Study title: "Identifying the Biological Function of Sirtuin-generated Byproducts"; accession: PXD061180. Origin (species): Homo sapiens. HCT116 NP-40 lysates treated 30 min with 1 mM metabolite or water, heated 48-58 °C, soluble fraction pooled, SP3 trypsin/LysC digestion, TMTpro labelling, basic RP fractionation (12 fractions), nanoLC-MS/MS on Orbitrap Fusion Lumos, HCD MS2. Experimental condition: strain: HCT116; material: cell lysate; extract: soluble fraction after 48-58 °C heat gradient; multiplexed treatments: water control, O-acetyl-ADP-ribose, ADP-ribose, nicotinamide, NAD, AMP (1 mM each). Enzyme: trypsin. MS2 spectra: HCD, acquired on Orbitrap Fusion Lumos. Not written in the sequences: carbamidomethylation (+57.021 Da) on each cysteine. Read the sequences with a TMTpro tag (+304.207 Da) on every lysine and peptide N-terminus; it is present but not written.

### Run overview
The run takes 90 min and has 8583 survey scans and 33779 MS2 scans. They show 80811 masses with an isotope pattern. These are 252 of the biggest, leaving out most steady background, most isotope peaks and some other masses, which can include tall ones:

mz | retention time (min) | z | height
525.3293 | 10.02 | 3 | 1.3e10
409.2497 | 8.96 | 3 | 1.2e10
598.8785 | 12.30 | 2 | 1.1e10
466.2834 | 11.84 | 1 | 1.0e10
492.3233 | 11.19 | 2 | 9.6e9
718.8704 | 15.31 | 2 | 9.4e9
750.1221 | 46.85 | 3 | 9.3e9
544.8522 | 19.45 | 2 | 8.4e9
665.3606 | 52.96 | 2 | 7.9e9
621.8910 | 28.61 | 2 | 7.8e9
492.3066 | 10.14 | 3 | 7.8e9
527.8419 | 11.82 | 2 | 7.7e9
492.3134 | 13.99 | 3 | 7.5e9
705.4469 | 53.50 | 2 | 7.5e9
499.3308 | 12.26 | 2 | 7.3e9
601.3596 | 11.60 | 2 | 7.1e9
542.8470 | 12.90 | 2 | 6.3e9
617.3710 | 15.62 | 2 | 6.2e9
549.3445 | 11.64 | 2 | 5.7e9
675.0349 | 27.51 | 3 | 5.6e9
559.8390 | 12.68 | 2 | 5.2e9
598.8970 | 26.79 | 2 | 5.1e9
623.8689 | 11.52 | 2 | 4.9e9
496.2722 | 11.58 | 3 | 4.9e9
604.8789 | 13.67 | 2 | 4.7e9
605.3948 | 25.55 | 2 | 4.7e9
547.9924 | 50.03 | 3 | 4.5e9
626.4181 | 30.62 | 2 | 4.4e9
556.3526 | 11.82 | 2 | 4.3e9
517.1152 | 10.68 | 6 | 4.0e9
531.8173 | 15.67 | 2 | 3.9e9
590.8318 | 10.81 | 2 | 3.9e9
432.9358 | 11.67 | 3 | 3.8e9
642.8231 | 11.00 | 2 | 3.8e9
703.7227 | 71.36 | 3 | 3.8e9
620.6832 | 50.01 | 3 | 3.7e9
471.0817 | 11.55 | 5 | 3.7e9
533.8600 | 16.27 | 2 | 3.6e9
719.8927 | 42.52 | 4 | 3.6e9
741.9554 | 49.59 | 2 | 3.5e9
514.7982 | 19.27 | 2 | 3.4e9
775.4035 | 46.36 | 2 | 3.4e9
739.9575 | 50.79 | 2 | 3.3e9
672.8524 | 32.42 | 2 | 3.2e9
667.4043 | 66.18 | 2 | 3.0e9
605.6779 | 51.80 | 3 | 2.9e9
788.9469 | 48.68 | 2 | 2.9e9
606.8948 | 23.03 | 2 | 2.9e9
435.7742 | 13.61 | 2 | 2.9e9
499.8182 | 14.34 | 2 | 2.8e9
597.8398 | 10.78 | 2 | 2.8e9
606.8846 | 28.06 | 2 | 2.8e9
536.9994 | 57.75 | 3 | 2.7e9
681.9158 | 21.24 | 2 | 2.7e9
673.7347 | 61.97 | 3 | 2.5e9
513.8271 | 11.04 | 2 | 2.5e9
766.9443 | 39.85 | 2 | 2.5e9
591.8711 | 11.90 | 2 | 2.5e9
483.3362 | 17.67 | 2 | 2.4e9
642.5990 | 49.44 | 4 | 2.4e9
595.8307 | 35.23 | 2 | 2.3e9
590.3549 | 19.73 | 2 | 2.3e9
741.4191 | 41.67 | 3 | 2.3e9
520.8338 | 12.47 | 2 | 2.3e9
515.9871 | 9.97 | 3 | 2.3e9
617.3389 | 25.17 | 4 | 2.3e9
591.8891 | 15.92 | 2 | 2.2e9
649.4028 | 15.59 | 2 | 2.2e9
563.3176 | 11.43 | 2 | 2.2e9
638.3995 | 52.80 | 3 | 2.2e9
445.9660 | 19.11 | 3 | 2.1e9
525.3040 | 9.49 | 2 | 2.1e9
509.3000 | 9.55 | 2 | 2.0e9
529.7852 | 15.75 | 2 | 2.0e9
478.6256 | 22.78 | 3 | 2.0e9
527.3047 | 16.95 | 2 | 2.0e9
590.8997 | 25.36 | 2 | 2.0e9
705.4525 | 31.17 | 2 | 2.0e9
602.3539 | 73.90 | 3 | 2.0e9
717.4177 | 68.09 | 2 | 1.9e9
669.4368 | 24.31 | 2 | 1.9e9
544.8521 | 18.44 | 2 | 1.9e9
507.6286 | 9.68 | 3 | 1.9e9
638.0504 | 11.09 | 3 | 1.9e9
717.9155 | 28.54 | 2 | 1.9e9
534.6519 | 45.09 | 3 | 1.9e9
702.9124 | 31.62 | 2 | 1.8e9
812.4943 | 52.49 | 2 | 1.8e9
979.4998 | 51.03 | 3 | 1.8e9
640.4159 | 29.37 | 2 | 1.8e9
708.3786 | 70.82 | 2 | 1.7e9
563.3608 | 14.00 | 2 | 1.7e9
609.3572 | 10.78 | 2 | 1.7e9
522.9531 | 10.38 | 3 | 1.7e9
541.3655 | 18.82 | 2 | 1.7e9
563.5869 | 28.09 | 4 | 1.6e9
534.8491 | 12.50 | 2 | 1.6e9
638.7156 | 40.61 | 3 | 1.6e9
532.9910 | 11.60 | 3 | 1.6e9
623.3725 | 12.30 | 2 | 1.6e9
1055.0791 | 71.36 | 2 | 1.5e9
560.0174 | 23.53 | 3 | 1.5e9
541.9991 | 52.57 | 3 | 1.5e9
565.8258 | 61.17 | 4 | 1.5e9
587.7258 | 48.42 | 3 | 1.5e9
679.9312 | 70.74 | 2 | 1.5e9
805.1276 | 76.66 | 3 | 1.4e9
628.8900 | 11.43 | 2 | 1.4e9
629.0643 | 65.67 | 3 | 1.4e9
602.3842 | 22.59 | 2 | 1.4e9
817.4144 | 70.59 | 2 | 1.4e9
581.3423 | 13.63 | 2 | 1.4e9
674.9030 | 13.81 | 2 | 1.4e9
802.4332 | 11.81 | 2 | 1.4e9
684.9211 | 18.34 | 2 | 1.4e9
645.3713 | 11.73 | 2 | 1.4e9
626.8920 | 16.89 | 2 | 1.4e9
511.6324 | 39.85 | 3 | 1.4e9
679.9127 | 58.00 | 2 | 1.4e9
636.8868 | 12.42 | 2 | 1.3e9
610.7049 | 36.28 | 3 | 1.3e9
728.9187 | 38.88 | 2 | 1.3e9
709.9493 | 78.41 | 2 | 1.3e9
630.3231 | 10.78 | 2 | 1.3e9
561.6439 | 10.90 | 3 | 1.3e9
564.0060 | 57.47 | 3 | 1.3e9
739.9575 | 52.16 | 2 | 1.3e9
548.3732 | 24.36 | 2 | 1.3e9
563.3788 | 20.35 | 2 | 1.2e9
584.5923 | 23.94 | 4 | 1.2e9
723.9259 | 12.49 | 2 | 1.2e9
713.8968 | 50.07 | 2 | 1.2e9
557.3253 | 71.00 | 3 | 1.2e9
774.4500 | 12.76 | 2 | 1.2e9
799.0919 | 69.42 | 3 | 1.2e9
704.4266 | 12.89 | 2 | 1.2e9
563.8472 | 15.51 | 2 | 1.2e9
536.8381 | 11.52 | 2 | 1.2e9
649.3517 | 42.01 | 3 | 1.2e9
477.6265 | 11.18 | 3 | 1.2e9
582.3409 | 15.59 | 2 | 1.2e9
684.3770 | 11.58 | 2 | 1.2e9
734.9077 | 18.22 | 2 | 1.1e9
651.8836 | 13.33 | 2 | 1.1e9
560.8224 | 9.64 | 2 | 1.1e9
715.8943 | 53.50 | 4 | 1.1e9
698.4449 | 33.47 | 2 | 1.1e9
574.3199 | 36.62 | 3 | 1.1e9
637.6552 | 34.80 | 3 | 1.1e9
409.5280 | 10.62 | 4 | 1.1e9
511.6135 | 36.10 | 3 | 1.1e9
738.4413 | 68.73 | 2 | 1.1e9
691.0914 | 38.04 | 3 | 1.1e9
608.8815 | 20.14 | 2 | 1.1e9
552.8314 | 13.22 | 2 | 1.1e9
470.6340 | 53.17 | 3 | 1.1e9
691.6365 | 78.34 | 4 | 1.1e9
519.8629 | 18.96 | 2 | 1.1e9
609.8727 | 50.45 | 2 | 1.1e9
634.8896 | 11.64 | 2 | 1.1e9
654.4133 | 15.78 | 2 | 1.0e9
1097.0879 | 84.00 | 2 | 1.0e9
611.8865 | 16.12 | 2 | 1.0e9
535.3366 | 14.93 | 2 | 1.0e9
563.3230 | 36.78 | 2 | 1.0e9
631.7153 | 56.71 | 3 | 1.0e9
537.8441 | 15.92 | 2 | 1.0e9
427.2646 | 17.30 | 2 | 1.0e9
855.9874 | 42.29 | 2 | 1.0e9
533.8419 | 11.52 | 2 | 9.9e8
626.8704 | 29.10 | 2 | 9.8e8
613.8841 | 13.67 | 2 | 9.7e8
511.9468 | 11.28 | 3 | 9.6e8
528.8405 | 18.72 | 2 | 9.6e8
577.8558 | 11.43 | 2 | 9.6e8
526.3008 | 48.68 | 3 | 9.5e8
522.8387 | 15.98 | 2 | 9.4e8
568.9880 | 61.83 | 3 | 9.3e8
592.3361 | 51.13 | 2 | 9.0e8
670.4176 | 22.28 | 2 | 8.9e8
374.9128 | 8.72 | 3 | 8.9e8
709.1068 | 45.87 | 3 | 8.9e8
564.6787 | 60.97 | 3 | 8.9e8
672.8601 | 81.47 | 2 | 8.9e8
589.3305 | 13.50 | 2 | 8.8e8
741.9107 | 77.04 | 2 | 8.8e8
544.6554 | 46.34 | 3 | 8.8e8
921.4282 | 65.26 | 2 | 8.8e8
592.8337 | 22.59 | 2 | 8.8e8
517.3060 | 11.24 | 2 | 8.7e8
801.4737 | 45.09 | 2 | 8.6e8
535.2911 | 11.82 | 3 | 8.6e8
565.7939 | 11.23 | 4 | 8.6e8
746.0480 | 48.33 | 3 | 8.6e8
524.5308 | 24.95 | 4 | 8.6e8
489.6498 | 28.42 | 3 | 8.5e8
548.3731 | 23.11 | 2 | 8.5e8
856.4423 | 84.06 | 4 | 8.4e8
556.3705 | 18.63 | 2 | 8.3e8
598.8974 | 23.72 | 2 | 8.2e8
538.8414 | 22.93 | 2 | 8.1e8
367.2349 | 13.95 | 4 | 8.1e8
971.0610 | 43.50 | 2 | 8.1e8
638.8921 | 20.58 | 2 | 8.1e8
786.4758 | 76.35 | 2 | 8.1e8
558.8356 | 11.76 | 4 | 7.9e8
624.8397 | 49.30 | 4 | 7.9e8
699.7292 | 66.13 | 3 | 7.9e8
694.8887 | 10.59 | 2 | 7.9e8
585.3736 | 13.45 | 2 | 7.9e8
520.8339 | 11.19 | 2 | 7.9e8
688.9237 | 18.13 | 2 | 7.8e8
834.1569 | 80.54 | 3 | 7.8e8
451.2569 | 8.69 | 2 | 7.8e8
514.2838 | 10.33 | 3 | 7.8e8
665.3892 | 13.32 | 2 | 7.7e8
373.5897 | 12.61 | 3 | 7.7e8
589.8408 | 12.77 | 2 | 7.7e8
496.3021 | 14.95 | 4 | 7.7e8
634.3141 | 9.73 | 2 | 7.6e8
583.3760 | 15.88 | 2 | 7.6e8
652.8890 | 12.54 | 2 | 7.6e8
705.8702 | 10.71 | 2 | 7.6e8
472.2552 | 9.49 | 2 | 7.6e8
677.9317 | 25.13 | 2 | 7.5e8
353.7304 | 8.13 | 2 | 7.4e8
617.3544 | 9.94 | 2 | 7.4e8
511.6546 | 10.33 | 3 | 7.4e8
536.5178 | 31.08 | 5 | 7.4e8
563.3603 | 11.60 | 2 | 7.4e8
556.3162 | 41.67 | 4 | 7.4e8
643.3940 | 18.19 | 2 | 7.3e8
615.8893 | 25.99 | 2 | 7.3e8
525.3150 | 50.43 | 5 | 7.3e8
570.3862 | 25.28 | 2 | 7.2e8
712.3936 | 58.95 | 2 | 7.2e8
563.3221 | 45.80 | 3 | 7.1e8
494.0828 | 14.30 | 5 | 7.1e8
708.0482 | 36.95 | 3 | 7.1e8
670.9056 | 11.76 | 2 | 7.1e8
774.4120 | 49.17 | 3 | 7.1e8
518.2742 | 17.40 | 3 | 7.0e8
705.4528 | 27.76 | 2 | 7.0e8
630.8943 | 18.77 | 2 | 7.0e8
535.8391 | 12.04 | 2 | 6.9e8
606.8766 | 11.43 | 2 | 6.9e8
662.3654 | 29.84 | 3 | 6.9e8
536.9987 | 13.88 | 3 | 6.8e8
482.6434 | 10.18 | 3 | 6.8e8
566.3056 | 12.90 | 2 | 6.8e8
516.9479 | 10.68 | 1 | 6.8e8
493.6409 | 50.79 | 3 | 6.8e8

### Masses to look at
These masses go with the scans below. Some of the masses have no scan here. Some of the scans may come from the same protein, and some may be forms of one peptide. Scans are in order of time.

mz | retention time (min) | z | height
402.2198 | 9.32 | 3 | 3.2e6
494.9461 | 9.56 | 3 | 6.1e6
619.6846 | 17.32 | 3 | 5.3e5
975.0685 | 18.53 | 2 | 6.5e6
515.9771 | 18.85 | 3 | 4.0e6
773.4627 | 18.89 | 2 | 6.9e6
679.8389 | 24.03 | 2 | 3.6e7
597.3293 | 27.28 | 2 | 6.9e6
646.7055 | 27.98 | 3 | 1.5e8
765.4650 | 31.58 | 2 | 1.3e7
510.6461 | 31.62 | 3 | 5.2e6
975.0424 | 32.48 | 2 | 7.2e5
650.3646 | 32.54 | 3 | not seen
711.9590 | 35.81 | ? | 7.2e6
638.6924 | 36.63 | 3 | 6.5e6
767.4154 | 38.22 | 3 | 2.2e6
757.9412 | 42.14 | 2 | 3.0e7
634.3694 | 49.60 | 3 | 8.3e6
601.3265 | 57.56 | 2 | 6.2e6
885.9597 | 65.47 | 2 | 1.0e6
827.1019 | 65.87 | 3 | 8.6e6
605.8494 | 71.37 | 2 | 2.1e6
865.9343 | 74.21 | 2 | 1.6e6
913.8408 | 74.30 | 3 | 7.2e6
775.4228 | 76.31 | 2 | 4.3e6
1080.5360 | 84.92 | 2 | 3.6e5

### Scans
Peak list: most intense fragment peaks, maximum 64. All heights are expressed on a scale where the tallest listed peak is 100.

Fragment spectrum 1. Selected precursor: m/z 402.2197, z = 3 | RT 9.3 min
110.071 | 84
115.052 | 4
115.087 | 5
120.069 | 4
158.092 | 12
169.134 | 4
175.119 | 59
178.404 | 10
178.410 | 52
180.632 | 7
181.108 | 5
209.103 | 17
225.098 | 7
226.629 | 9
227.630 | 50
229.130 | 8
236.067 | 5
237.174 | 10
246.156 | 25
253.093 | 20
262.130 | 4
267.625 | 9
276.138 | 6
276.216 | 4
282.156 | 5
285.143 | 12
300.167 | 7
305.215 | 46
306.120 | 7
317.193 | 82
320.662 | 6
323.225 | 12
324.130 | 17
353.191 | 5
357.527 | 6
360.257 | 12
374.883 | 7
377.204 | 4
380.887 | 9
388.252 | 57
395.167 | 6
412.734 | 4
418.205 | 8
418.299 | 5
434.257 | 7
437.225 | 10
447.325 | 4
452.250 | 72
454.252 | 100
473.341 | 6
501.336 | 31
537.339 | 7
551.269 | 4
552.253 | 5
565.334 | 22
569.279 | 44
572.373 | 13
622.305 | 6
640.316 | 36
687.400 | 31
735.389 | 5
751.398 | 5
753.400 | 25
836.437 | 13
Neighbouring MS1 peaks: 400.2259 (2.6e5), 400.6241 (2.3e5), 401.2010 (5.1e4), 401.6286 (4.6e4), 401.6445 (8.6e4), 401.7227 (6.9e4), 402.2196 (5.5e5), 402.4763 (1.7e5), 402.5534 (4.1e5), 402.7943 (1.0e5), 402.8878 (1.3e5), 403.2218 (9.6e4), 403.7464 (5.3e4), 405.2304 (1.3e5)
Fragment annotation: y1 (175.119), y2 (246.156), y3 (317.193), y4 (454.252), y4 2+ (227.630), y5 (569.279), y5 2+ (285.143), y6 (640.316), y6 2+ (320.662), y7 (753.400), y7 2+ (377.204), b1 (452.250), b2 (565.334), b4 (751.398), y1-NH3 (158.092), y2-NH3 (229.130), y3-NH3 (300.167), y4-NH3 (437.225), y5-H2O (551.269), y5-NH3 (552.253), y5-H2O 2+ (276.138), y6-H2O (622.305), y7-H2O (735.389), b2-CH4SO (501.336), b3-CH4SO (572.373), b4-CH4SO (687.400), a2 (537.339), precursor-CH4SO 3+ (380.887), int. HA-CO (181.108), int. HA (209.103), int. DH-CO (225.098), int. DH (253.093), int. ADH (324.130), int. ADHA (395.167), imm. H (110.071), intact tag (305.215)
Candidate: M[Oxidation]LADHAAR
Certainty: 99%
Protein: Exportin-1 (XPO1, O14980)

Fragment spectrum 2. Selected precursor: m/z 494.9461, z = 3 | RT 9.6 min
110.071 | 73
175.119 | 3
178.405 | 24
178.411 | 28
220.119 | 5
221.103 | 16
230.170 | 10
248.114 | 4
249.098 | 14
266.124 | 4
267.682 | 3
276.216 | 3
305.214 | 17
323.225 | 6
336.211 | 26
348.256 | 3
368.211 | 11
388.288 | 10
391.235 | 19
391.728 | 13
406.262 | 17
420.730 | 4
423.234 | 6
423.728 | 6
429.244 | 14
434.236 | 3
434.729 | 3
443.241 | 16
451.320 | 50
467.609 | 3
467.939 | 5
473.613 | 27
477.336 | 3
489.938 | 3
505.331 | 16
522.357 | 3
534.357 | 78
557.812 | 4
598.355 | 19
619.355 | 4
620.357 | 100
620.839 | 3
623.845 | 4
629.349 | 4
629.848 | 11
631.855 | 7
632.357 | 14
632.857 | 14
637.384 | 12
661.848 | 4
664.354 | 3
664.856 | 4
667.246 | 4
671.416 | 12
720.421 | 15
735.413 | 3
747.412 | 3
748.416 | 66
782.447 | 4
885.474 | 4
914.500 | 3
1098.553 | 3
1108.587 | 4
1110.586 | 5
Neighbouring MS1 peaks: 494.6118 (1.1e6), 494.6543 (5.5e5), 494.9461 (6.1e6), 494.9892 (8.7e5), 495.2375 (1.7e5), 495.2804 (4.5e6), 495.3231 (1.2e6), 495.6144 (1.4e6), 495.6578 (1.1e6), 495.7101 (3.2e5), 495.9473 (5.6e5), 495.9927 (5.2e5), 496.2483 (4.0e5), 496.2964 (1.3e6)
Fragment annotation: y1 (451.320), y2 (598.355), y3 (735.413), y3 2+ (368.211), b1 (406.262), b2 (505.331), b3 (620.357), b4 (748.416), b5 (885.474), b5 2+ (443.241), y2-CH4SO (534.357), y3-CH4SO (671.416), y3-CH4SO 2+ (336.211), y4-NH3 2+ (423.728), y5-CH4SO (914.500), b5-H2O 2+ (434.236), b5-NH3 2+ (434.729), a2 (477.336), a4 (720.421), precursor-CH4SO 3+ (473.613), int. QH (266.124), imm. H (110.071), intact tag (305.214)
Candidate: TVDQHM[Oxidation]K
Certainty: 99%
Protein: Transcriptional regulator QRICH1 (QRICH1, Q2TAL8)

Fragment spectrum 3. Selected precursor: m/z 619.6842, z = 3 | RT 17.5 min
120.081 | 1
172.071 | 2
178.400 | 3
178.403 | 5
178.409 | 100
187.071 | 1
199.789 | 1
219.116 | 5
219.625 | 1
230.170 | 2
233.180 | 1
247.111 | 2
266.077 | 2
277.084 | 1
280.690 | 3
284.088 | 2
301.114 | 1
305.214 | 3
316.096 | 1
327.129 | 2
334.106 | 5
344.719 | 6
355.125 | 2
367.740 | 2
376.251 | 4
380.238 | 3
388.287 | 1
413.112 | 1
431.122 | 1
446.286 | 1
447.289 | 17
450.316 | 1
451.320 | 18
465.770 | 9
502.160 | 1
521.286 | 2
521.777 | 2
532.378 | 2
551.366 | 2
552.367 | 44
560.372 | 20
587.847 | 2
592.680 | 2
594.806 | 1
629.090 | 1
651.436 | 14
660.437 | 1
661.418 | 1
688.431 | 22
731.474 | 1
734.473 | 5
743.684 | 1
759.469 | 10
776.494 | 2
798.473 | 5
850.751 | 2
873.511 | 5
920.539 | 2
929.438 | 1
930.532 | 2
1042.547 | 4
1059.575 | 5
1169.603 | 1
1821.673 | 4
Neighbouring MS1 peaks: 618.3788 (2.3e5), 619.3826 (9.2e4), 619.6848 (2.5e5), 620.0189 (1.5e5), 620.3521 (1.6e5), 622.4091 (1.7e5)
Fragment annotation: y1 (451.320), y2 (552.367), y3 (651.436), y4 (798.473), b1 (376.251), b2 (447.289), b3 (560.372), b4 (688.431), b5 (759.469), b6 (873.511), b7 (930.532), b8 (1059.575), y4-CH4SO (734.473), y6-CH4SO (920.539), b8-NH3 (1042.547), a3 (532.378), a4 (660.437), a5 (731.474), int. NG (172.071), int. GE (187.071), int. M[Oxidation]V-CO (219.116), int. M[Oxidation]V (247.111), int. EM[Oxidation] (277.084), int. NGE (301.114), int. GEM[Oxidation]-H2O (316.096), int. GEM[Oxidation] (334.106), intact tag (305.214)
Candidate: AAIQANGEM[Oxidation]VTK
Certainty: 99%
Protein: Exportin-1 (XPO1, O14980)

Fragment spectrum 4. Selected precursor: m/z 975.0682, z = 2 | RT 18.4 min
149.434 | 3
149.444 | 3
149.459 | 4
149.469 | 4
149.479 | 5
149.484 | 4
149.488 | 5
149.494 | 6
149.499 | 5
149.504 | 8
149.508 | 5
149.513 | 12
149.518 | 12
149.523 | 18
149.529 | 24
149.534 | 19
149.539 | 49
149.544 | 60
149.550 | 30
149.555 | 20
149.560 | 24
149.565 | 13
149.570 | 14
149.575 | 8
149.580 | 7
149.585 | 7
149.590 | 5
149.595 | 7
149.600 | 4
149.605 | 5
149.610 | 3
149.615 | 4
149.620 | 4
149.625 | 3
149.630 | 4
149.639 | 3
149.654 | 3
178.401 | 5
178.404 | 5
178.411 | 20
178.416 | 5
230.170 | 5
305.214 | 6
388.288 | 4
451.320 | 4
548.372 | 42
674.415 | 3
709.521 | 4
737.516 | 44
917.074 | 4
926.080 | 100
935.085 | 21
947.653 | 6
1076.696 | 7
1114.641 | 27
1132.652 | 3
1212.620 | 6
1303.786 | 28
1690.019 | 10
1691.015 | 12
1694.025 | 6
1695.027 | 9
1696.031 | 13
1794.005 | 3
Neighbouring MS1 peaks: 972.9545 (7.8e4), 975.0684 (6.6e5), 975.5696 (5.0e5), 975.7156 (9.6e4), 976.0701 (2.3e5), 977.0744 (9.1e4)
Fragment annotation: none
Candidate: unassigned

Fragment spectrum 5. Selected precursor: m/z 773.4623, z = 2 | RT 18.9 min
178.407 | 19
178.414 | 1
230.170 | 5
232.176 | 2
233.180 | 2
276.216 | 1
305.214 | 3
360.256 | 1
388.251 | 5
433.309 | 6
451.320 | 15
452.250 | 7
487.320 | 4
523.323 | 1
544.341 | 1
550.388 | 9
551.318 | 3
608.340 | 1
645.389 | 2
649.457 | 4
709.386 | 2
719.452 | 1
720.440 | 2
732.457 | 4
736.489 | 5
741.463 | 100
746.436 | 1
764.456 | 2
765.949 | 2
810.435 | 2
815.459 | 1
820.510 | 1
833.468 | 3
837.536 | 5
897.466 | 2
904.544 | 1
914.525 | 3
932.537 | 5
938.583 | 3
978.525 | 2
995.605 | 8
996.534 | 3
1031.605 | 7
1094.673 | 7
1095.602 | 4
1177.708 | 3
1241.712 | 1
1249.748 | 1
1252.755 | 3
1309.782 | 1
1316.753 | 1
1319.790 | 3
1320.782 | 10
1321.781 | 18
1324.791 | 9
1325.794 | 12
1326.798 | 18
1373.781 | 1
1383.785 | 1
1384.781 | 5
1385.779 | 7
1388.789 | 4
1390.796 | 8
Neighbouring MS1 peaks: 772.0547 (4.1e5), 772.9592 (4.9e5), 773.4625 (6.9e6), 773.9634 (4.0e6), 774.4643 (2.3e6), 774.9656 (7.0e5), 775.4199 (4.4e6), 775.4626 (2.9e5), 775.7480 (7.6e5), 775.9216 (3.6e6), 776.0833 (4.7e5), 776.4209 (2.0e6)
Fragment annotation: y1 (451.320), y2 (550.388), y3 (649.457), y4 (736.489), y5 (837.536), y6 (938.583), y7 (995.605), y8 (1094.673), b1 (452.250), b2 (551.318), b3 (608.340), b4 (709.386), b5 (810.435), b6 (897.466), b7 (996.534), b8 (1095.602), y1-H2O (433.309), y5-NH3 (820.510), b2-CH4SO (487.320), b3-CH4SO (544.341), b4-CH4SO (645.389), b5-CH4SO (746.436), b6-CH4SO (833.468), b7-CH4SO (932.537), b7-H2O (978.525), b8-CH4SO (1031.605), a2 (523.323), precursor-CH4SO 2+ (741.463), precursor-H2O 2+ (764.456), intact tag (305.214)
Candidate: M[Oxidation]VGTTSVVK
Certainty: 99%
Protein: Transcriptional regulator QRICH1 (QRICH1, Q2TAL8)

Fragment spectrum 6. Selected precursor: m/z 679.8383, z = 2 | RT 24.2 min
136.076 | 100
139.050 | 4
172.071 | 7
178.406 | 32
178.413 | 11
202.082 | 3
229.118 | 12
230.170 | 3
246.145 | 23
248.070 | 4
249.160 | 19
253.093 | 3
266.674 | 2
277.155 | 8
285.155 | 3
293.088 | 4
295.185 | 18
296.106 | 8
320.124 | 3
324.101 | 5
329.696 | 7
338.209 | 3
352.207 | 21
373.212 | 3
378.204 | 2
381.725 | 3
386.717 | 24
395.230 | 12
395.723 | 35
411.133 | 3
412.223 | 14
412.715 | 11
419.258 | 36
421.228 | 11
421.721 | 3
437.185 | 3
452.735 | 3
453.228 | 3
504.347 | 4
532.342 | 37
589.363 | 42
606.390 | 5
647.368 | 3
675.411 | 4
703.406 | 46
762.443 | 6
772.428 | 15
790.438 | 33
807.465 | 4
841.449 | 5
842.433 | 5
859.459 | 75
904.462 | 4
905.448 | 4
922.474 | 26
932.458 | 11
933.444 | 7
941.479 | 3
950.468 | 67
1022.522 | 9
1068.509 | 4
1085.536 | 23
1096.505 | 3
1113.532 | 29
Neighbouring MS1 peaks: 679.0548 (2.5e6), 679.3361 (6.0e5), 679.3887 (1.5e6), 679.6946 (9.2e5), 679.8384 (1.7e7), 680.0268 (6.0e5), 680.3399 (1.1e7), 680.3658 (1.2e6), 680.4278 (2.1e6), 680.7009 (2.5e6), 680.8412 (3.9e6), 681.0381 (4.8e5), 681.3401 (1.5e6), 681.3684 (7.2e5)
Fragment annotation: y2 (246.145), b1 (419.258), b2 (532.342), b3 (589.363), b4 (703.406), b5 (790.438), b6 (950.468), b7 (1113.532), y2-NH3 (229.118), b5-H2O (772.428), b6-H2O (932.458), b6-NH3 (933.444), b7-NH3 (1096.505), a2 (504.347), a4 (675.411), a5 (762.443), a6 (922.474), a7 (1085.536), int. GN (172.071), int. NS (202.082), int. SC (248.070), int. YL-CO (249.160), int. YL (277.155), int. LGN (285.155), int. CY-CO (296.106), int. CY (324.101), int. SCY (411.133), int. CYL (437.185), imm. Y (136.076)
Candidate: NLGNSCYLN
Certainty: 99%
Protein: Ubiquitin carboxyl-terminal hydrolase 5 (USP5, P45974)

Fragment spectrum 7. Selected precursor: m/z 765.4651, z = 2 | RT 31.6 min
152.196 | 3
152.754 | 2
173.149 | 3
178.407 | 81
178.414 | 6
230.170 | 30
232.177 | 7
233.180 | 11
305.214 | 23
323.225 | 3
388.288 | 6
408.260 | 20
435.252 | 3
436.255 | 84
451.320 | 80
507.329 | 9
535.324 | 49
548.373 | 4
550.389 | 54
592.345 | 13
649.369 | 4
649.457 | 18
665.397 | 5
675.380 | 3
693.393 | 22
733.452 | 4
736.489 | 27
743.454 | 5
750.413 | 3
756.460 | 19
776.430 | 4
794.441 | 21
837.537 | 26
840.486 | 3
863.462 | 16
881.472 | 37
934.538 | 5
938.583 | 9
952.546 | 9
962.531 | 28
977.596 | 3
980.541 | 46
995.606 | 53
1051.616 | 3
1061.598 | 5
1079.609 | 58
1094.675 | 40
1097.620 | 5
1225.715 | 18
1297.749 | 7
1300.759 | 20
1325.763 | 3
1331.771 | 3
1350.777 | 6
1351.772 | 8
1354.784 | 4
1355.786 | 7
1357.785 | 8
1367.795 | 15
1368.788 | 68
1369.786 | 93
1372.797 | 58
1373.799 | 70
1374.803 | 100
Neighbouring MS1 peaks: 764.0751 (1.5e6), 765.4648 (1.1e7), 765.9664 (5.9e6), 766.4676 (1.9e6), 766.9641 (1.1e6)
Relative to scan 5, this peptide measures about 15.99 Da lighter. The peaks in common include scan 5's y1, y2, y3, y4, y5, y6, y7 and y8. Shifted by that mass: scan 5's b1 to 436.255, b2 to 535.324, b3 to 592.345, b4 to 693.393, b5 to 794.441.
Fragment annotation: y1 (451.320), y2 (550.389), y3 (649.457), y4 (736.489), y5 (837.537), y6 (938.583), y7 (995.606), y8 (1094.675), b1 (436.255), b2 (535.324), b3 (592.345), b4 (693.393), b5 (794.441), b6 (881.472), b7 (980.541), b8 (1079.609), y7-H2O (977.596), b4-H2O (675.380), b5-H2O (776.430), b6-H2O (863.462), b7-H2O (962.531), b8-H2O (1061.598), a1 (408.260), a2 (507.329), a4 (665.397), a7 (952.546), a8 (1051.616), precursor-H2O 2+ (756.460), intact tag (305.214)
Candidate: MVGTTSVVK
Certainty: 99%
Protein: Transcriptional regulator QRICH1 (QRICH1, Q2TAL8)

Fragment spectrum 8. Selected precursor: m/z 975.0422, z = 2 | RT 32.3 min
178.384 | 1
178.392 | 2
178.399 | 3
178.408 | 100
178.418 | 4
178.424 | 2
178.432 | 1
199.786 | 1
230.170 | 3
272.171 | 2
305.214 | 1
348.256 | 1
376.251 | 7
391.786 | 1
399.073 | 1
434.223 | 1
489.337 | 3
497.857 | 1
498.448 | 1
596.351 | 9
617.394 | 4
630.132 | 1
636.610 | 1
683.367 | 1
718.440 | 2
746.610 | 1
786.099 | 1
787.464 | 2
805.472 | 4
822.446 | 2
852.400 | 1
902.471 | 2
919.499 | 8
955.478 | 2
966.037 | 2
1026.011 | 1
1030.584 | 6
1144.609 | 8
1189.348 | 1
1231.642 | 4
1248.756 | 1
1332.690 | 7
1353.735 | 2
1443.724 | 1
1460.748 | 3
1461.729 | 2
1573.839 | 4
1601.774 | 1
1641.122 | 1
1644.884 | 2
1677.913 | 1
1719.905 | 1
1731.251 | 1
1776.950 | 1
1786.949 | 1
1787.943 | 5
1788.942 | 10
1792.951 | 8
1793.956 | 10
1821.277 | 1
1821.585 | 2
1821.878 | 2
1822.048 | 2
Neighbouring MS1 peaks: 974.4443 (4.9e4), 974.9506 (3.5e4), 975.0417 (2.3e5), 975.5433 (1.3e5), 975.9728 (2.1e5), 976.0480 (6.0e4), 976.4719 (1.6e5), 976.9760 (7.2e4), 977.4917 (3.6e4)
Fragment annotation: y2 (272.171), y6 (596.351), y8 (822.446), y9 (919.499), y11 (1144.609), y12 (1231.642), y13 (1332.690), y14 (1460.748), y15 (1573.839), b1 (376.251), b2 (489.337), b3 (617.394), b4 (718.440), b5 (805.472), b7 (1030.584), b10 (1353.735), b14 (1677.913), y9-NH3 (902.471), y14-NH3 (1443.724), b5-H2O (787.464), a1 (348.256), precursor-H2O 2+ (966.037), intact tag (305.214)
Candidate: ALQTSPQPPEGPGLPR
Certainty: 99%
Protein: Inositol hexakisphosphate and diphosphoinositol-pentakisphosphate kinase 1 (PPIP5K1, Q6PFW1)

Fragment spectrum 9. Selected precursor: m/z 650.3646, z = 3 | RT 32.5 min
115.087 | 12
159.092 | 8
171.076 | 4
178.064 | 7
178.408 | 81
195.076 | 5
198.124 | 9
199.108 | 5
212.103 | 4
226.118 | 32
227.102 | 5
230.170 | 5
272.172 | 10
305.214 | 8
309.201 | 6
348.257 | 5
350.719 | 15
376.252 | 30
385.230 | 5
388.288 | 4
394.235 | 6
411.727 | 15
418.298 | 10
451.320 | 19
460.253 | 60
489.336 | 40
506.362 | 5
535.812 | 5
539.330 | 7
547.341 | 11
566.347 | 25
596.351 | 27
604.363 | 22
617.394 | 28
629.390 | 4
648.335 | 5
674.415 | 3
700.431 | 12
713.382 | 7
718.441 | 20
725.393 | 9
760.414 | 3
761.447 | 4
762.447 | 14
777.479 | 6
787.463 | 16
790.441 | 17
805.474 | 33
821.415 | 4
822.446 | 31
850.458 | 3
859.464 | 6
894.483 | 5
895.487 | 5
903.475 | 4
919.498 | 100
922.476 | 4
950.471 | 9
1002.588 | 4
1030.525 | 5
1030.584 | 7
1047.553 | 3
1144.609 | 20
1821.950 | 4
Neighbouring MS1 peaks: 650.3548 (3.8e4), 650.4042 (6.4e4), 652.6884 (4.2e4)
The same neutral mass as scan 8, at another charge and at about the same time. Recurring here: scan 8's b4, b5, b7, y2, y6, y8, y9 and y11.
Fragment annotation: y2 (272.172), y5 (539.330), y6 (596.351), y7 (725.393), y8 (822.446), y8 2+ (411.727), y9 (919.498), y9 2+ (460.253), y10 (1047.553), y11 (1144.609), b1 (376.252), b2 (489.336), b3 (617.394), b4 (718.441), b5 (805.474), b7 (1030.584), y10-NH3 (1030.525), b4-H2O (700.431), b5-H2O (787.463), a1 (348.257), a5 (777.479), a7 (1002.588), int. PQ-CO (198.124), int. PE-CO (199.108), int. GPG (212.103), int. PQ (226.118), int. PE (227.102), intact tag (305.214)
Candidate: ALQTSPQPPEGPGLPR
Certainty: 99%
Protein: Inositol hexakisphosphate and diphosphoinositol-pentakisphosphate kinase 1 (PPIP5K1, Q6PFW1)

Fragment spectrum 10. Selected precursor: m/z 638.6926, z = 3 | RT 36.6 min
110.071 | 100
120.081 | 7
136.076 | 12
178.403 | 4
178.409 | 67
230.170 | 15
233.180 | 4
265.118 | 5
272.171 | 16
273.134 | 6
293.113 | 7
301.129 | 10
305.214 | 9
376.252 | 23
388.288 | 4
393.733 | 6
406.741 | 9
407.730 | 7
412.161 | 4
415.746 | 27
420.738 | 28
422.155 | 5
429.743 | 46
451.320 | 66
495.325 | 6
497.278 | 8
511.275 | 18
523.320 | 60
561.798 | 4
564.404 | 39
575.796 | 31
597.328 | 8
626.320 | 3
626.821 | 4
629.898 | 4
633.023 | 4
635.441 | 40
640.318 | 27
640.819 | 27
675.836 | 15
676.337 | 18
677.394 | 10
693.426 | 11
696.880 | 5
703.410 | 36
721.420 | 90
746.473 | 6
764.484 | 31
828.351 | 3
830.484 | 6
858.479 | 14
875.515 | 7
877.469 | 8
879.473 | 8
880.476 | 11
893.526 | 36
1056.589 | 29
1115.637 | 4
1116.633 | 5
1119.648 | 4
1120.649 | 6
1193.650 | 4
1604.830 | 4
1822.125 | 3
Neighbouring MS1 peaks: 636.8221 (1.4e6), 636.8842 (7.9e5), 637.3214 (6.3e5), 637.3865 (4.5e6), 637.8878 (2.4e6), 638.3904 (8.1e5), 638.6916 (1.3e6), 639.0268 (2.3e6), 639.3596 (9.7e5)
Fragment annotation: y1 (451.320), y2 (564.404), y3 (635.441), y4 (764.484), y5 (893.526), y6 (1056.589), y7 (1193.650), y7 2+ (597.328), b1 (376.252), b2 (523.320), b4 (721.420), b5 (858.479), b5 2+ (429.743), b6 2+ (511.275), b7 2+ (575.796), b8 2+ (640.318), b9 2+ (675.836), y4-H2O (746.473), y5-H2O (875.515), b4-H2O (703.410), b5-H2O 2+ (420.738), a2 (495.325), a4 (693.426), a5 (830.484), precursor-NH3 3+ (633.023), int. YE-CO (265.118), int. HY-CO (273.134), int. YE (293.113), int. HY (301.129), int. YEE (422.155), imm. H (110.071), imm. F (120.081), imm. Y (136.076), intact tag (305.214), b8 2+ isotope (640.819), b9 2+ isotope (676.337)
Candidate: AFPTHYEEALK
Certainty: 99%
Protein: Melanoma-associated antigen B2 (MAGEB2, O15479)

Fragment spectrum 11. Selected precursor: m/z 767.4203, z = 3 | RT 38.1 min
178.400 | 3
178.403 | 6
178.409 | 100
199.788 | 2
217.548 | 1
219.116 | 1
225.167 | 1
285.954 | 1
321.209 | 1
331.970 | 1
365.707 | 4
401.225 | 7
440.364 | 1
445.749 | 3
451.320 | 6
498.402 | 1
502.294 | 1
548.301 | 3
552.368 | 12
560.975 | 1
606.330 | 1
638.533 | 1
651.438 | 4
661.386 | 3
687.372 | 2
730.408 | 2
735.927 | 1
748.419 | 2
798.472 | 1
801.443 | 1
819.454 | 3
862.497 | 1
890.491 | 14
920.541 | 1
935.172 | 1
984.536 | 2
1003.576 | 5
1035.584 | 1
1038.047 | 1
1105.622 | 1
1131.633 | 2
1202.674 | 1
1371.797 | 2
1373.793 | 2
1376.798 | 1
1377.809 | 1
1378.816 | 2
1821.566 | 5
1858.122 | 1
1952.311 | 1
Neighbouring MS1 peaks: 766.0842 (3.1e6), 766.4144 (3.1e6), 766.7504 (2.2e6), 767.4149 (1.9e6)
Compared with scan 3, this peptide measures about 443.21 Da heavier. Recurring here: scan 3's y1, y2, y3 and y4. Shifted by that mass: that scan's b1 to 819.454 (b5 here), b2 to 890.491 (b6 here), b3 to 1003.576 (b7 here), b4 to 1131.633 (b8 here), b5 to 1202.674 (b9 here).
Fragment annotation: y1 (451.320), y2 (552.368), y3 (651.438), y4 (798.472), y6 (984.536), b2 (548.301), b3 (661.386), b4 (748.419), b5 (819.454), b6 (890.491), b7 (1003.576), b8 (1131.633), b9 (1202.674), y6-CH4SO (920.541), y8-CH4SO (1105.622), b4-H2O (730.408), b5-H2O (801.443), a6 (862.497)
Candidate: ENISAAIQANGEM[Oxidation]VTK
Certainty: 99%
Protein: Exportin-1 (XPO1, O14980)

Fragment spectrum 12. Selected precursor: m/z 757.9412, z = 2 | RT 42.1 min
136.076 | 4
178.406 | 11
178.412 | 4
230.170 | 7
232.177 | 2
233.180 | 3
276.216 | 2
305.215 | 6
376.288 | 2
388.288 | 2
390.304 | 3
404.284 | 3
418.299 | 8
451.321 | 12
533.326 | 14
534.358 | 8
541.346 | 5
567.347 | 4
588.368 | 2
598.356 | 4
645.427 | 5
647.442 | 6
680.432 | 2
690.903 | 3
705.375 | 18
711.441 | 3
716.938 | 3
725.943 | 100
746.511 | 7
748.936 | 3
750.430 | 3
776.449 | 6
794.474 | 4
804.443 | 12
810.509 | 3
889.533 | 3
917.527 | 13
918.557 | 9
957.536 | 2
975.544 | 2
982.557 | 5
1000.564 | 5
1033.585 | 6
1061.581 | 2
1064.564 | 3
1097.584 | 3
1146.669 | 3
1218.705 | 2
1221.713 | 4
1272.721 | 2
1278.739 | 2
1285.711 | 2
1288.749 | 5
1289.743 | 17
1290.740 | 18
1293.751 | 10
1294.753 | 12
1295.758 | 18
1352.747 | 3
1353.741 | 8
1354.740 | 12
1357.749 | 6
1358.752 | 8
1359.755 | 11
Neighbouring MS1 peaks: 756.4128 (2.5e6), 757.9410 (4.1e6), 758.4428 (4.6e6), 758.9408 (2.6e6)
Fragment annotation: y1 (451.321), y2 (598.356), y3 (711.441), y4 (810.509), y6 (982.557), y7 (1097.584), b1 (418.299), b2 (533.326), b4 (705.375), b5 (804.443), b6 (917.527), b7 (1064.564), y2-CH4SO (534.358), y3-CH4SO (647.442), y4-CH4SO (746.511), y6-CH4SO (918.557), y7-CH4SO (1033.585), b7-CH4SO (1000.564), a1 (390.304), a5 (776.449), a6 (889.533), precursor-CH4SO 2+ (725.943), precursor-H2O 2+ (748.936), intact tag (305.215)
Candidate: LDGDVLM[Oxidation]K
Certainty: 99%
Protein: Protein LLP homolog (LLPH, Q9BRT6)

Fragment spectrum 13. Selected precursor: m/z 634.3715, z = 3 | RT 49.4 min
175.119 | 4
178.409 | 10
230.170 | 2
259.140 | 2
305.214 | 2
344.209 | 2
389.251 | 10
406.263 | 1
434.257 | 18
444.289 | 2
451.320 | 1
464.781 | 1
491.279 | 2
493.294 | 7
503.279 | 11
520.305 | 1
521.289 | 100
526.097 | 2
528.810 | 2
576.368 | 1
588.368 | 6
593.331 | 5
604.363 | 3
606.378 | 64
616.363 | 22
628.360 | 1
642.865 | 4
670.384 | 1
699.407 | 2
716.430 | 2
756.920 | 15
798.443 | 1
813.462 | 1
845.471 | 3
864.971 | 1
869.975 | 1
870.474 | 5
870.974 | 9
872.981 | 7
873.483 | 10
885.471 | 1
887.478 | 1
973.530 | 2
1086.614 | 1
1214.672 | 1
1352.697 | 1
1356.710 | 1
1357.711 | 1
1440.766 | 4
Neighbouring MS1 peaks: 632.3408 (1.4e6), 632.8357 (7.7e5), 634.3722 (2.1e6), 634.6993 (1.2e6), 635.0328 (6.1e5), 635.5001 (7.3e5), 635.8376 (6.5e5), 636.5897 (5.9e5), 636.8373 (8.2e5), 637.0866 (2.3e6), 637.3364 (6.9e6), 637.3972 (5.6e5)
Fragment annotation: y1 (175.119), y3 (389.251), y6 (716.430), y7 (845.471), y8 (973.530), y9 (1086.614), y10 (1214.672), y12 (1440.766), b3 2+ (344.209), b5 2+ (464.781), b6 2+ (528.810), b7 2+ (593.331), b8 2+ (642.865), b9 2+ (699.407), b10 2+ (756.920), b11 2+ (813.462), y2-NH3 (259.140), b3-NH3 (670.384), b4-NH3 (798.443), precursor-H2O 3+ (628.360), intact tag (305.214)
Candidate: RPEQLQEVLDITR
Certainty: 90%
Protein: Inositol hexakisphosphate and diphosphoinositol-pentakisphosphate kinase 1 (PPIP5K1, Q6PFW1)

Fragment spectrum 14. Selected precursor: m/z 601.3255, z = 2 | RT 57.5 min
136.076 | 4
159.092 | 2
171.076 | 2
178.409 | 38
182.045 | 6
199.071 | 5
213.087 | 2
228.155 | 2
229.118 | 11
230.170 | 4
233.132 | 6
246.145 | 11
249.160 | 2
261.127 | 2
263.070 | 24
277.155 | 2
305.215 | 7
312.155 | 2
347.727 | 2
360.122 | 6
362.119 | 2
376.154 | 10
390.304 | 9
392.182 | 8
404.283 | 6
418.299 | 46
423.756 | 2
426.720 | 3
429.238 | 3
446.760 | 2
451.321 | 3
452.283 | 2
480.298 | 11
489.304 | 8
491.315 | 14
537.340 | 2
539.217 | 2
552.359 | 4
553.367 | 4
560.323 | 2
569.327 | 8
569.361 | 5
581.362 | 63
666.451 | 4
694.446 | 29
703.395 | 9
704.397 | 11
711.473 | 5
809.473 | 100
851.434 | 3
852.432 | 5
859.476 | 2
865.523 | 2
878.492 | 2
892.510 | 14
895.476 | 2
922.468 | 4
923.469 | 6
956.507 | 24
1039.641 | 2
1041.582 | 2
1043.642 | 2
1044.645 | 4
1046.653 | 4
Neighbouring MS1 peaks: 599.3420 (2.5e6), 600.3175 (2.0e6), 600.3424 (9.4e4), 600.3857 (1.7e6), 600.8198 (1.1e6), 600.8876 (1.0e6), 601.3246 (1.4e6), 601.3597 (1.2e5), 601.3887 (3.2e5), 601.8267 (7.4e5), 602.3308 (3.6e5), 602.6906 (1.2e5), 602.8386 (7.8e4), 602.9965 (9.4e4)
Fragment annotation: y2 (246.145), b1 (418.299), b2 (581.362), b3 (694.446), b4 (809.473), b5 (956.507), y2-NH3 (229.118), y3-NH3 (376.154), b5-CH4SO (892.510), a1 (390.304), a2 (553.367), a3 (666.451), precursor-CH4SO 2+ (569.327), int. M[Oxidation]L-CO (233.132), int. YL-CO (249.160), int. M[Oxidation]L (261.127), int. DM[Oxidation] (263.070), int. YL (277.155), int. YLD (392.182), int. YLDM[Oxidation] (539.217), imm. Y (136.076), intact tag (305.215)
Candidate: IYLDM[Oxidation]LN
Certainty: 95%
Protein: Exportin-1 (XPO1, O14980)

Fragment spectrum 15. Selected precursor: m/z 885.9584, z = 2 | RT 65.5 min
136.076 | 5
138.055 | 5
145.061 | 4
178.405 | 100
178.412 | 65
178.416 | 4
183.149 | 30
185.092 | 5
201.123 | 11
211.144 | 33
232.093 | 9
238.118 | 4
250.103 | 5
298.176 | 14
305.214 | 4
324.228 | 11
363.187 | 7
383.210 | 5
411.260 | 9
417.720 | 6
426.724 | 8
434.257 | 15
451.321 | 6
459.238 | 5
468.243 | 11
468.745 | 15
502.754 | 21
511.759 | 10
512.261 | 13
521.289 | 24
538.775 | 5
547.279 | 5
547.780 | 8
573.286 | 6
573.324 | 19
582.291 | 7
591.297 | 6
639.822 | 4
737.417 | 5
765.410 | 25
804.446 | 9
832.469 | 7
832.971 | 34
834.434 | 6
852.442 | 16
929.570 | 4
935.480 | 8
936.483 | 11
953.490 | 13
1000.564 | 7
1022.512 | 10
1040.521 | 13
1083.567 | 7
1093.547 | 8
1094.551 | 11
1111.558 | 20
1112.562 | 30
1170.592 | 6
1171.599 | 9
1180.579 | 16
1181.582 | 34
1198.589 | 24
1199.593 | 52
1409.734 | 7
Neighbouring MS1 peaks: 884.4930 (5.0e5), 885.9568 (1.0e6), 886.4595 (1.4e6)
Fragment annotation: y3 (250.103), y4 (363.187), y6 (573.324), b1 (434.257), b2 (521.289), b4 (765.410), b5 (852.442), b6 (953.490), b7 (1040.521), b8 (1111.558), b9 (1198.589), y2-H2O (145.061), y3-H2O (232.093), b5-H2O (834.434), b6-H2O (935.480), b7-H2O (1022.512), b8-H2O (1093.547), b9-H2O (1180.579), a4 (737.417), a8 (1083.567), a9 (1170.592), int. SPL (298.176), int. PLL (324.228), int. SPLL (411.260), intact tag (305.214)
Candidate: ESPFSTSASPLLSGS
Certainty: 99%
Protein: Exportin-1 (XPO1, O14980)

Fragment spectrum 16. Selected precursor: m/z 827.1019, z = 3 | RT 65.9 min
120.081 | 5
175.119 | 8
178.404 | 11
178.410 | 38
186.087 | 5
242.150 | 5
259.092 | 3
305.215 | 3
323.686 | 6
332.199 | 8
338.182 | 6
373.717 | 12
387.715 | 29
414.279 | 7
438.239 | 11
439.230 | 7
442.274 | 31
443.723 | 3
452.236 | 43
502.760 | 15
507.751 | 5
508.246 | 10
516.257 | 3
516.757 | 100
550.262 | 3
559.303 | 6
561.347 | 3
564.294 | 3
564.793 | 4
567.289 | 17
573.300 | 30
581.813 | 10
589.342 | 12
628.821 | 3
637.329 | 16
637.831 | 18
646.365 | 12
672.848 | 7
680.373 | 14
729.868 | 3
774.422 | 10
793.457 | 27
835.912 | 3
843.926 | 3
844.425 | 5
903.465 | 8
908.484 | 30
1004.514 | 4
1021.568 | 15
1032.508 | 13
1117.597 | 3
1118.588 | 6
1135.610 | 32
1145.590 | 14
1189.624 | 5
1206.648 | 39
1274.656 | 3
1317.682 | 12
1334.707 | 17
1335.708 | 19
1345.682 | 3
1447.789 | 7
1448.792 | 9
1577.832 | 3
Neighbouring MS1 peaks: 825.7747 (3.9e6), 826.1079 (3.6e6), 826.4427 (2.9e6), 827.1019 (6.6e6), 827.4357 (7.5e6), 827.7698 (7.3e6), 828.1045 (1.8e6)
Fragment annotation: y1 (175.119), y2 (338.182), y3 (439.230), y4 (567.289), y5 (680.373), y6 (793.457), y7 (908.484), y8 (1021.568), y9 (1135.610), y10 (1206.648), y11 (1334.707), y12 (1447.789), b1 (442.274), b2 (589.342), b3 (646.365), b3 2+ (323.686), b4 (774.422), b4 2+ (387.715), b5 (903.465), b5 2+ (452.236), b6 (1032.508), b6 2+ (516.757), b7 (1145.590), b7 2+ (573.300), b8 2+ (637.329), b9 2+ (672.848), b10 2+ (729.868), b12 2+ (843.926), y4-NH3 (550.262), y9-H2O (1117.597), y9-NH3 (1118.588), y9-H2O 2+ (559.303), y10-NH3 (1189.624), y11-NH3 (1317.682), b5-NH3 2+ (443.723), b6-H2O 2+ (507.751), b6-NH3 2+ (508.246), b7-H2O 2+ (564.294), b8-NH3 2+ (628.821), a1 (414.279), a2 (561.347), a6 (1004.514), int. GQ (186.087), int. LQ (242.150), int. EE (259.092), imm. F (120.081), intact tag (305.215), b7-H2O 2+ isotope (564.793), b8 2+ isotope (637.831), b12 2+ isotope (844.425), y11 isotope (1335.708), y12 isotope (1448.792)
Candidate: HFGQEELQANLDLIQTYR
Certainty: 99%
Protein: Protein NDRG3 (NDRG3, Q9UGV2)

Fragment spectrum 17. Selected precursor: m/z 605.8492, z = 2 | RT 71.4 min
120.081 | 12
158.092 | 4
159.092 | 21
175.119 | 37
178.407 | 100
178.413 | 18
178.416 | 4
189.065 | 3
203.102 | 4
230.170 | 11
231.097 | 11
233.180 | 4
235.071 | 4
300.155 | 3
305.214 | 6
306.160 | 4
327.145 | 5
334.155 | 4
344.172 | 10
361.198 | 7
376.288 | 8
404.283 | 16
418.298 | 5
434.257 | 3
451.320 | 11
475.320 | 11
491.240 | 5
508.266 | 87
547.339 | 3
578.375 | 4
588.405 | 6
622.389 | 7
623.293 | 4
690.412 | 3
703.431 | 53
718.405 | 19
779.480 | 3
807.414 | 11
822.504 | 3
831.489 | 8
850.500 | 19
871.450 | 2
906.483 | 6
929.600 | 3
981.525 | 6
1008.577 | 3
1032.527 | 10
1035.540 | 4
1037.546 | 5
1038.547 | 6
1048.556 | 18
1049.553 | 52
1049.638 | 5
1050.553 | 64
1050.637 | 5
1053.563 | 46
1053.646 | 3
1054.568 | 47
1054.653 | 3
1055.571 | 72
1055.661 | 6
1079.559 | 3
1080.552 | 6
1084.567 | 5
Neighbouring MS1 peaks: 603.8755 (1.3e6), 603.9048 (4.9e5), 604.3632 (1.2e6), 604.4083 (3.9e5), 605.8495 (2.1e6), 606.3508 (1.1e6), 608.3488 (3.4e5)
Fragment annotation: y1 (175.119), y2 (361.198), y3 (508.266), y4 (623.293), y6 (807.414), b1 (404.283), b2 (475.320), b3 (588.405), b4 (703.431), b5 (850.500), y1-NH3 (158.092), y2-NH3 (344.172), y3-NH3 (491.240), a1 (376.288), a5 (822.504), int. ALD (300.155), imm. F (120.081), imm. W (159.092), intact tag (305.214)
Candidate: VALDFWR
Certainty: 99%
Protein: Torsin-1A (TOR1A, O14656)

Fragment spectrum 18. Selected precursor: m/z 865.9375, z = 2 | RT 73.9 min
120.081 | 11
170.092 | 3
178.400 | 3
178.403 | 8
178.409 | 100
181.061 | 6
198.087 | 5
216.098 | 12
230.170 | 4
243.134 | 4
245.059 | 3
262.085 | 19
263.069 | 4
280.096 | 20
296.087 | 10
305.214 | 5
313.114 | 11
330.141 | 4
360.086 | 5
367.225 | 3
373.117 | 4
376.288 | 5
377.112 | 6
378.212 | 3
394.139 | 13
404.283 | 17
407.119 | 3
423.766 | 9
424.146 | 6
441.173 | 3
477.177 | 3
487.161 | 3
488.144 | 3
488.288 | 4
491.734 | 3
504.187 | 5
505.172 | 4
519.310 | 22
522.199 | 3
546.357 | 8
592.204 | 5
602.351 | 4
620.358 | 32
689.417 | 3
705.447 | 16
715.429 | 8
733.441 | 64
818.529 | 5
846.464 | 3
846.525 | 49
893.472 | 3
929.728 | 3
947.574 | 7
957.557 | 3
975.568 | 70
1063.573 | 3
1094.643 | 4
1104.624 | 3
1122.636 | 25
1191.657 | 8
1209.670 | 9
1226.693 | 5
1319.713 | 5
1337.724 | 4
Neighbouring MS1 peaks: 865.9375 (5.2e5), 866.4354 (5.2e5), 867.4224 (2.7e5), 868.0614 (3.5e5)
Fragment annotation: y2 (280.096), y3 (394.139), y4 (522.199), b1 (404.283), b2 (519.310), b3 (620.358), b4 (733.441), b5 (846.525), b6 (975.568), b7 (1122.636), b8 (1209.670), b9 (1337.724), y2-CH4SO (216.098), y2-H2O (262.085), y2-NH3 (263.069), y3-CH4SO (330.141), y3-NH3 (377.112), y4-H2O (504.187), y4-NH3 (505.172), y5-NH3 (592.204), b3-H2O (602.351), b4-H2O (715.429), b6-H2O (957.557), b7-H2O (1104.624), b8-H2O (1191.657), b9-H2O (1319.713), a1 (376.288), a4 (705.447), a5 (818.529), a6 (947.574), a7 (1094.643), int. LE (243.134), int. SQNM[Oxidation] (477.177), imm. F (120.081), intact tag (305.214)
Candidate: VDTILEFSQNM[Oxidation]N
Certainty: 99%
Protein: Exportin-1 (XPO1, O14980)

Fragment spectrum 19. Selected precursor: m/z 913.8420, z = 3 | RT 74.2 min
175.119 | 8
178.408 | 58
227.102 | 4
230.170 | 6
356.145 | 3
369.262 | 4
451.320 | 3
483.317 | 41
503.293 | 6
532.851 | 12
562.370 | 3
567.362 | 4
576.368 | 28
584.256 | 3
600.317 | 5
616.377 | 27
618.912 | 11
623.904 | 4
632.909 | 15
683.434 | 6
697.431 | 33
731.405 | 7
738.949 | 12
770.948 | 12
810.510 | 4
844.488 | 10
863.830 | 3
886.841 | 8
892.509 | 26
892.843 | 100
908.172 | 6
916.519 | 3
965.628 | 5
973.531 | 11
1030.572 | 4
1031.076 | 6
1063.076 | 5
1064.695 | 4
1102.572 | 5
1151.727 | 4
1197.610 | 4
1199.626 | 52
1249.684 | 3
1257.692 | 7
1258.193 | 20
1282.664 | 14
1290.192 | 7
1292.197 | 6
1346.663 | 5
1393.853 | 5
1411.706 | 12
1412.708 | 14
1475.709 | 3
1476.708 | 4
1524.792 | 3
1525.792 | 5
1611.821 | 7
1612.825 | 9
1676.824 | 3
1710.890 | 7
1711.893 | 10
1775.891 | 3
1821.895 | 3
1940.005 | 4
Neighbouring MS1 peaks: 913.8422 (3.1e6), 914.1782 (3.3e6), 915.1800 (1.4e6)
Fragment annotation: y1 (175.119), y4 (503.293), y5 (616.377), y6 (731.405), y7 (844.488), y8 (973.531), y9 (1102.572), y10 (1199.626), y10 2+ (600.317), y11 (1346.663), y12 (1475.709), b1 2+ (369.262), b3 (965.628), b3 2+ (483.317), b4 (1064.695), b4 2+ (532.851), b5 (1151.727), b5 2+ (576.368), b6 2+ (632.909), b7 (1393.853), b7 2+ (697.431), b8 2+ (770.948), y11-CH4SO (1282.664), y12-CH4SO (1411.706), y13-CH4SO (1524.792), y14-CH4SO (1611.821), y15-CH4SO (1710.890), b5-H2O 2+ (567.362), b6-H2O 2+ (623.904), precursor-CH4SO 3+ (892.509), precursor-NH3 3+ (908.172), int. PE (227.102), int. PEE (356.145), int. PEELD (584.256), y12-CH4SO isotope (1412.708), y12 isotope (1476.708), y13-CH4SO isotope (1525.792), y14-CH4SO isotope (1612.825), y15-CH4SO isotope (1711.893)
Candidate: KLDVSIEM[Oxidation]PEELDISQLR
Certainty: 99%
Protein: Ubiquitin carboxyl-terminal hydrolase 5 (USP5, P45974)

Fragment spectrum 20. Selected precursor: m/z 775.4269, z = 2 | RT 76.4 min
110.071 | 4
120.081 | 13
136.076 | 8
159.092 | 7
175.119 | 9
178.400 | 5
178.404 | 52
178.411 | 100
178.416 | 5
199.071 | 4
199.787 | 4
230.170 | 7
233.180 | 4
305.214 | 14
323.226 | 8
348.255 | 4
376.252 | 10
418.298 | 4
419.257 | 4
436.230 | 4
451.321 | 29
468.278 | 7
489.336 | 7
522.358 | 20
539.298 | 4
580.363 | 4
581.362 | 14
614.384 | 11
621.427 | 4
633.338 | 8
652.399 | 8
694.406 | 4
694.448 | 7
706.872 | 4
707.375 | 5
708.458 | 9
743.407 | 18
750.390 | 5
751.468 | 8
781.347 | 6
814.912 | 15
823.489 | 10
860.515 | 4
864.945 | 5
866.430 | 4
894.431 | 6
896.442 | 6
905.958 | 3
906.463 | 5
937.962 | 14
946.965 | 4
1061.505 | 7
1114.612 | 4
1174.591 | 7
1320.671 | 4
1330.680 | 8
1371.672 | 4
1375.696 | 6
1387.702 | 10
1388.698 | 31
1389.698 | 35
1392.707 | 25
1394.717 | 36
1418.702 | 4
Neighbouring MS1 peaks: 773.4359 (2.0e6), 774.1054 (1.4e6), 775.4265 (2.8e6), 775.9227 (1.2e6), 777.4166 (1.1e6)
Fragment annotation: y1 (175.119), y3 (436.230), y8 (1061.505), y9 (1174.591), b1 (376.252), b2 (489.336), b3 (652.399), b4 (751.468), b7 (1114.612), a1 (348.255), imm. F (120.081), imm. Y (136.076), intact tag (305.214)
Candidate: ALYVFSEFNR
Certainty: 50%
Protein: Zinc phosphodiesterase ELAC protein 2 (ELAC2, Q9BQ52), if the peptide is right

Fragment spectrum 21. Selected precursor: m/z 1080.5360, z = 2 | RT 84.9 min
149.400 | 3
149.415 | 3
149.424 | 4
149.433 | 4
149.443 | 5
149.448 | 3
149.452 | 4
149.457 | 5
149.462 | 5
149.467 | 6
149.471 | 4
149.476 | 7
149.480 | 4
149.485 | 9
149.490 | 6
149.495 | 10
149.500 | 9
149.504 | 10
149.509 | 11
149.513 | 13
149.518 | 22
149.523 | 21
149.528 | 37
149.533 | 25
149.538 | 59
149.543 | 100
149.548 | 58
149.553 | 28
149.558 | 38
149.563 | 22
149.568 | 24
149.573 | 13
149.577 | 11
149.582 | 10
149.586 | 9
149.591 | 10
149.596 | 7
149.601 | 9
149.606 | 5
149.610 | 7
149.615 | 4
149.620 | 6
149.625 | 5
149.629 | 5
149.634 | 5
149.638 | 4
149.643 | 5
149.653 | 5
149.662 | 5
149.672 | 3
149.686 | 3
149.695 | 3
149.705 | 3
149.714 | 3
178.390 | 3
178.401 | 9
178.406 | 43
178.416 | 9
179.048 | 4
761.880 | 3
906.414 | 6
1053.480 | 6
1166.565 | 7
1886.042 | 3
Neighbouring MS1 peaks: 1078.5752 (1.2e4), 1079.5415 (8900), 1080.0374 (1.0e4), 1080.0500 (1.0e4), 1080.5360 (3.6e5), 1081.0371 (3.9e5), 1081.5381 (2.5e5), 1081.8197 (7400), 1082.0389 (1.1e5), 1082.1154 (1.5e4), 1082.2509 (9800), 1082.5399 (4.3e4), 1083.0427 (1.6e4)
Fragment annotation: y1 (179.048), b5 (906.414), b6 (1053.480), b7 (1166.565)
Candidate: DDEQNFIQNLSLFLC
Certainty: 35%
Protein: Exportin-1 (XPO1, O14980), if the peptide is right

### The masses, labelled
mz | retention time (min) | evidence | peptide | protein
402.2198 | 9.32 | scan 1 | M[Oxidation]LADHAAR | XPO1
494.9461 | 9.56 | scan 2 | TVDQHM[Oxidation]K | QRICH1
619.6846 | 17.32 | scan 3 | AAIQANGEM[Oxidation]VTK | XPO1
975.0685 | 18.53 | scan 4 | not assigned | -
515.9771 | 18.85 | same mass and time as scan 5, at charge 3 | M[Oxidation]VGTTSVVK | QRICH1
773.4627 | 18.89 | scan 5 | M[Oxidation]VGTTSVVK | QRICH1
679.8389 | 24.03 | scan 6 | NLGNSCYLN | USP5
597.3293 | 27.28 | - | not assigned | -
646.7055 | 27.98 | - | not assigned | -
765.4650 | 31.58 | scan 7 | MVGTTSVVK | QRICH1
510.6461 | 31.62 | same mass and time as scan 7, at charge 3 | MVGTTSVVK | QRICH1
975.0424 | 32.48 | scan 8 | ALQTSPQPPEGPGLPR | PPIP5K1
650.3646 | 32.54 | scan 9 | ALQTSPQPPEGPGLPR | PPIP5K1
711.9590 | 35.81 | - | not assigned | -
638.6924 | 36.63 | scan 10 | AFPTHYEEALK | MAGEB2
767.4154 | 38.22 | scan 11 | ENISAAIQANGEM[Oxidation]VTK | XPO1
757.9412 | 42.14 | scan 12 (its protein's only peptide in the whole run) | LDGDVLM[Oxidation]K | LLPH (rests on one peptide)
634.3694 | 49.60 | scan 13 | RPEQLQEVLDITR | PPIP5K1
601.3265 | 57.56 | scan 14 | IYLDM[Oxidation]LN | XPO1
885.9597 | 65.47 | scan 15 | ESPFSTSASPLLSGS | XPO1
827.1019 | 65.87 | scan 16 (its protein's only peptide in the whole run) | HFGQEELQANLDLIQTYR | NDRG3 (rests on one peptide)
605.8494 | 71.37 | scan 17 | VALDFWR | TOR1A
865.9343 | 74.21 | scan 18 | VDTILEFSQNM[Oxidation]N | XPO1
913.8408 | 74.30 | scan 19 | KLDVSIEM[Oxidation]PEELDISQLR | USP5
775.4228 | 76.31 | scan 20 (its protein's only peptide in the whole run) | ALYVFSEFNR (uncertain) | ELAC2, if the peptide is right (rests on one peptide)
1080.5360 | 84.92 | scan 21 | DDEQNFIQNLSLFLC (only a guess) | XPO1, if the peptide is right

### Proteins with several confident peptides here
- Scans 1, 3, 11, 14, 15 and 18: 6 peptides of Exportin-1 (XPO1, O14980). These scans cover residues 7-14, 63-74, 383-397, 713-719 and 726-741 of its 1071 residues. Scan 21 may belong here too.
- Scans 2, 5 and 7: 2 peptides of Transcriptional regulator QRICH1 (QRICH1, Q2TAL8). These scans cover residues 361-369 and 638-644 of its 776 residues.
- Scans 6 and 19: 2 peptides of Ubiquitin carboxyl-terminal hydrolase 5 (USP5, P45974). These scans cover residues 330-338 and 586-603 of its 858 residues.
- Scans 8, 9 and 13: 2 peptides of Inositol hexakisphosphate and diphosphoinositol-pentakisphosphate kinase 1 (PPIP5K1, Q6PFW1). These scans cover residues 437-449 and 960-975 of its 1433 residues.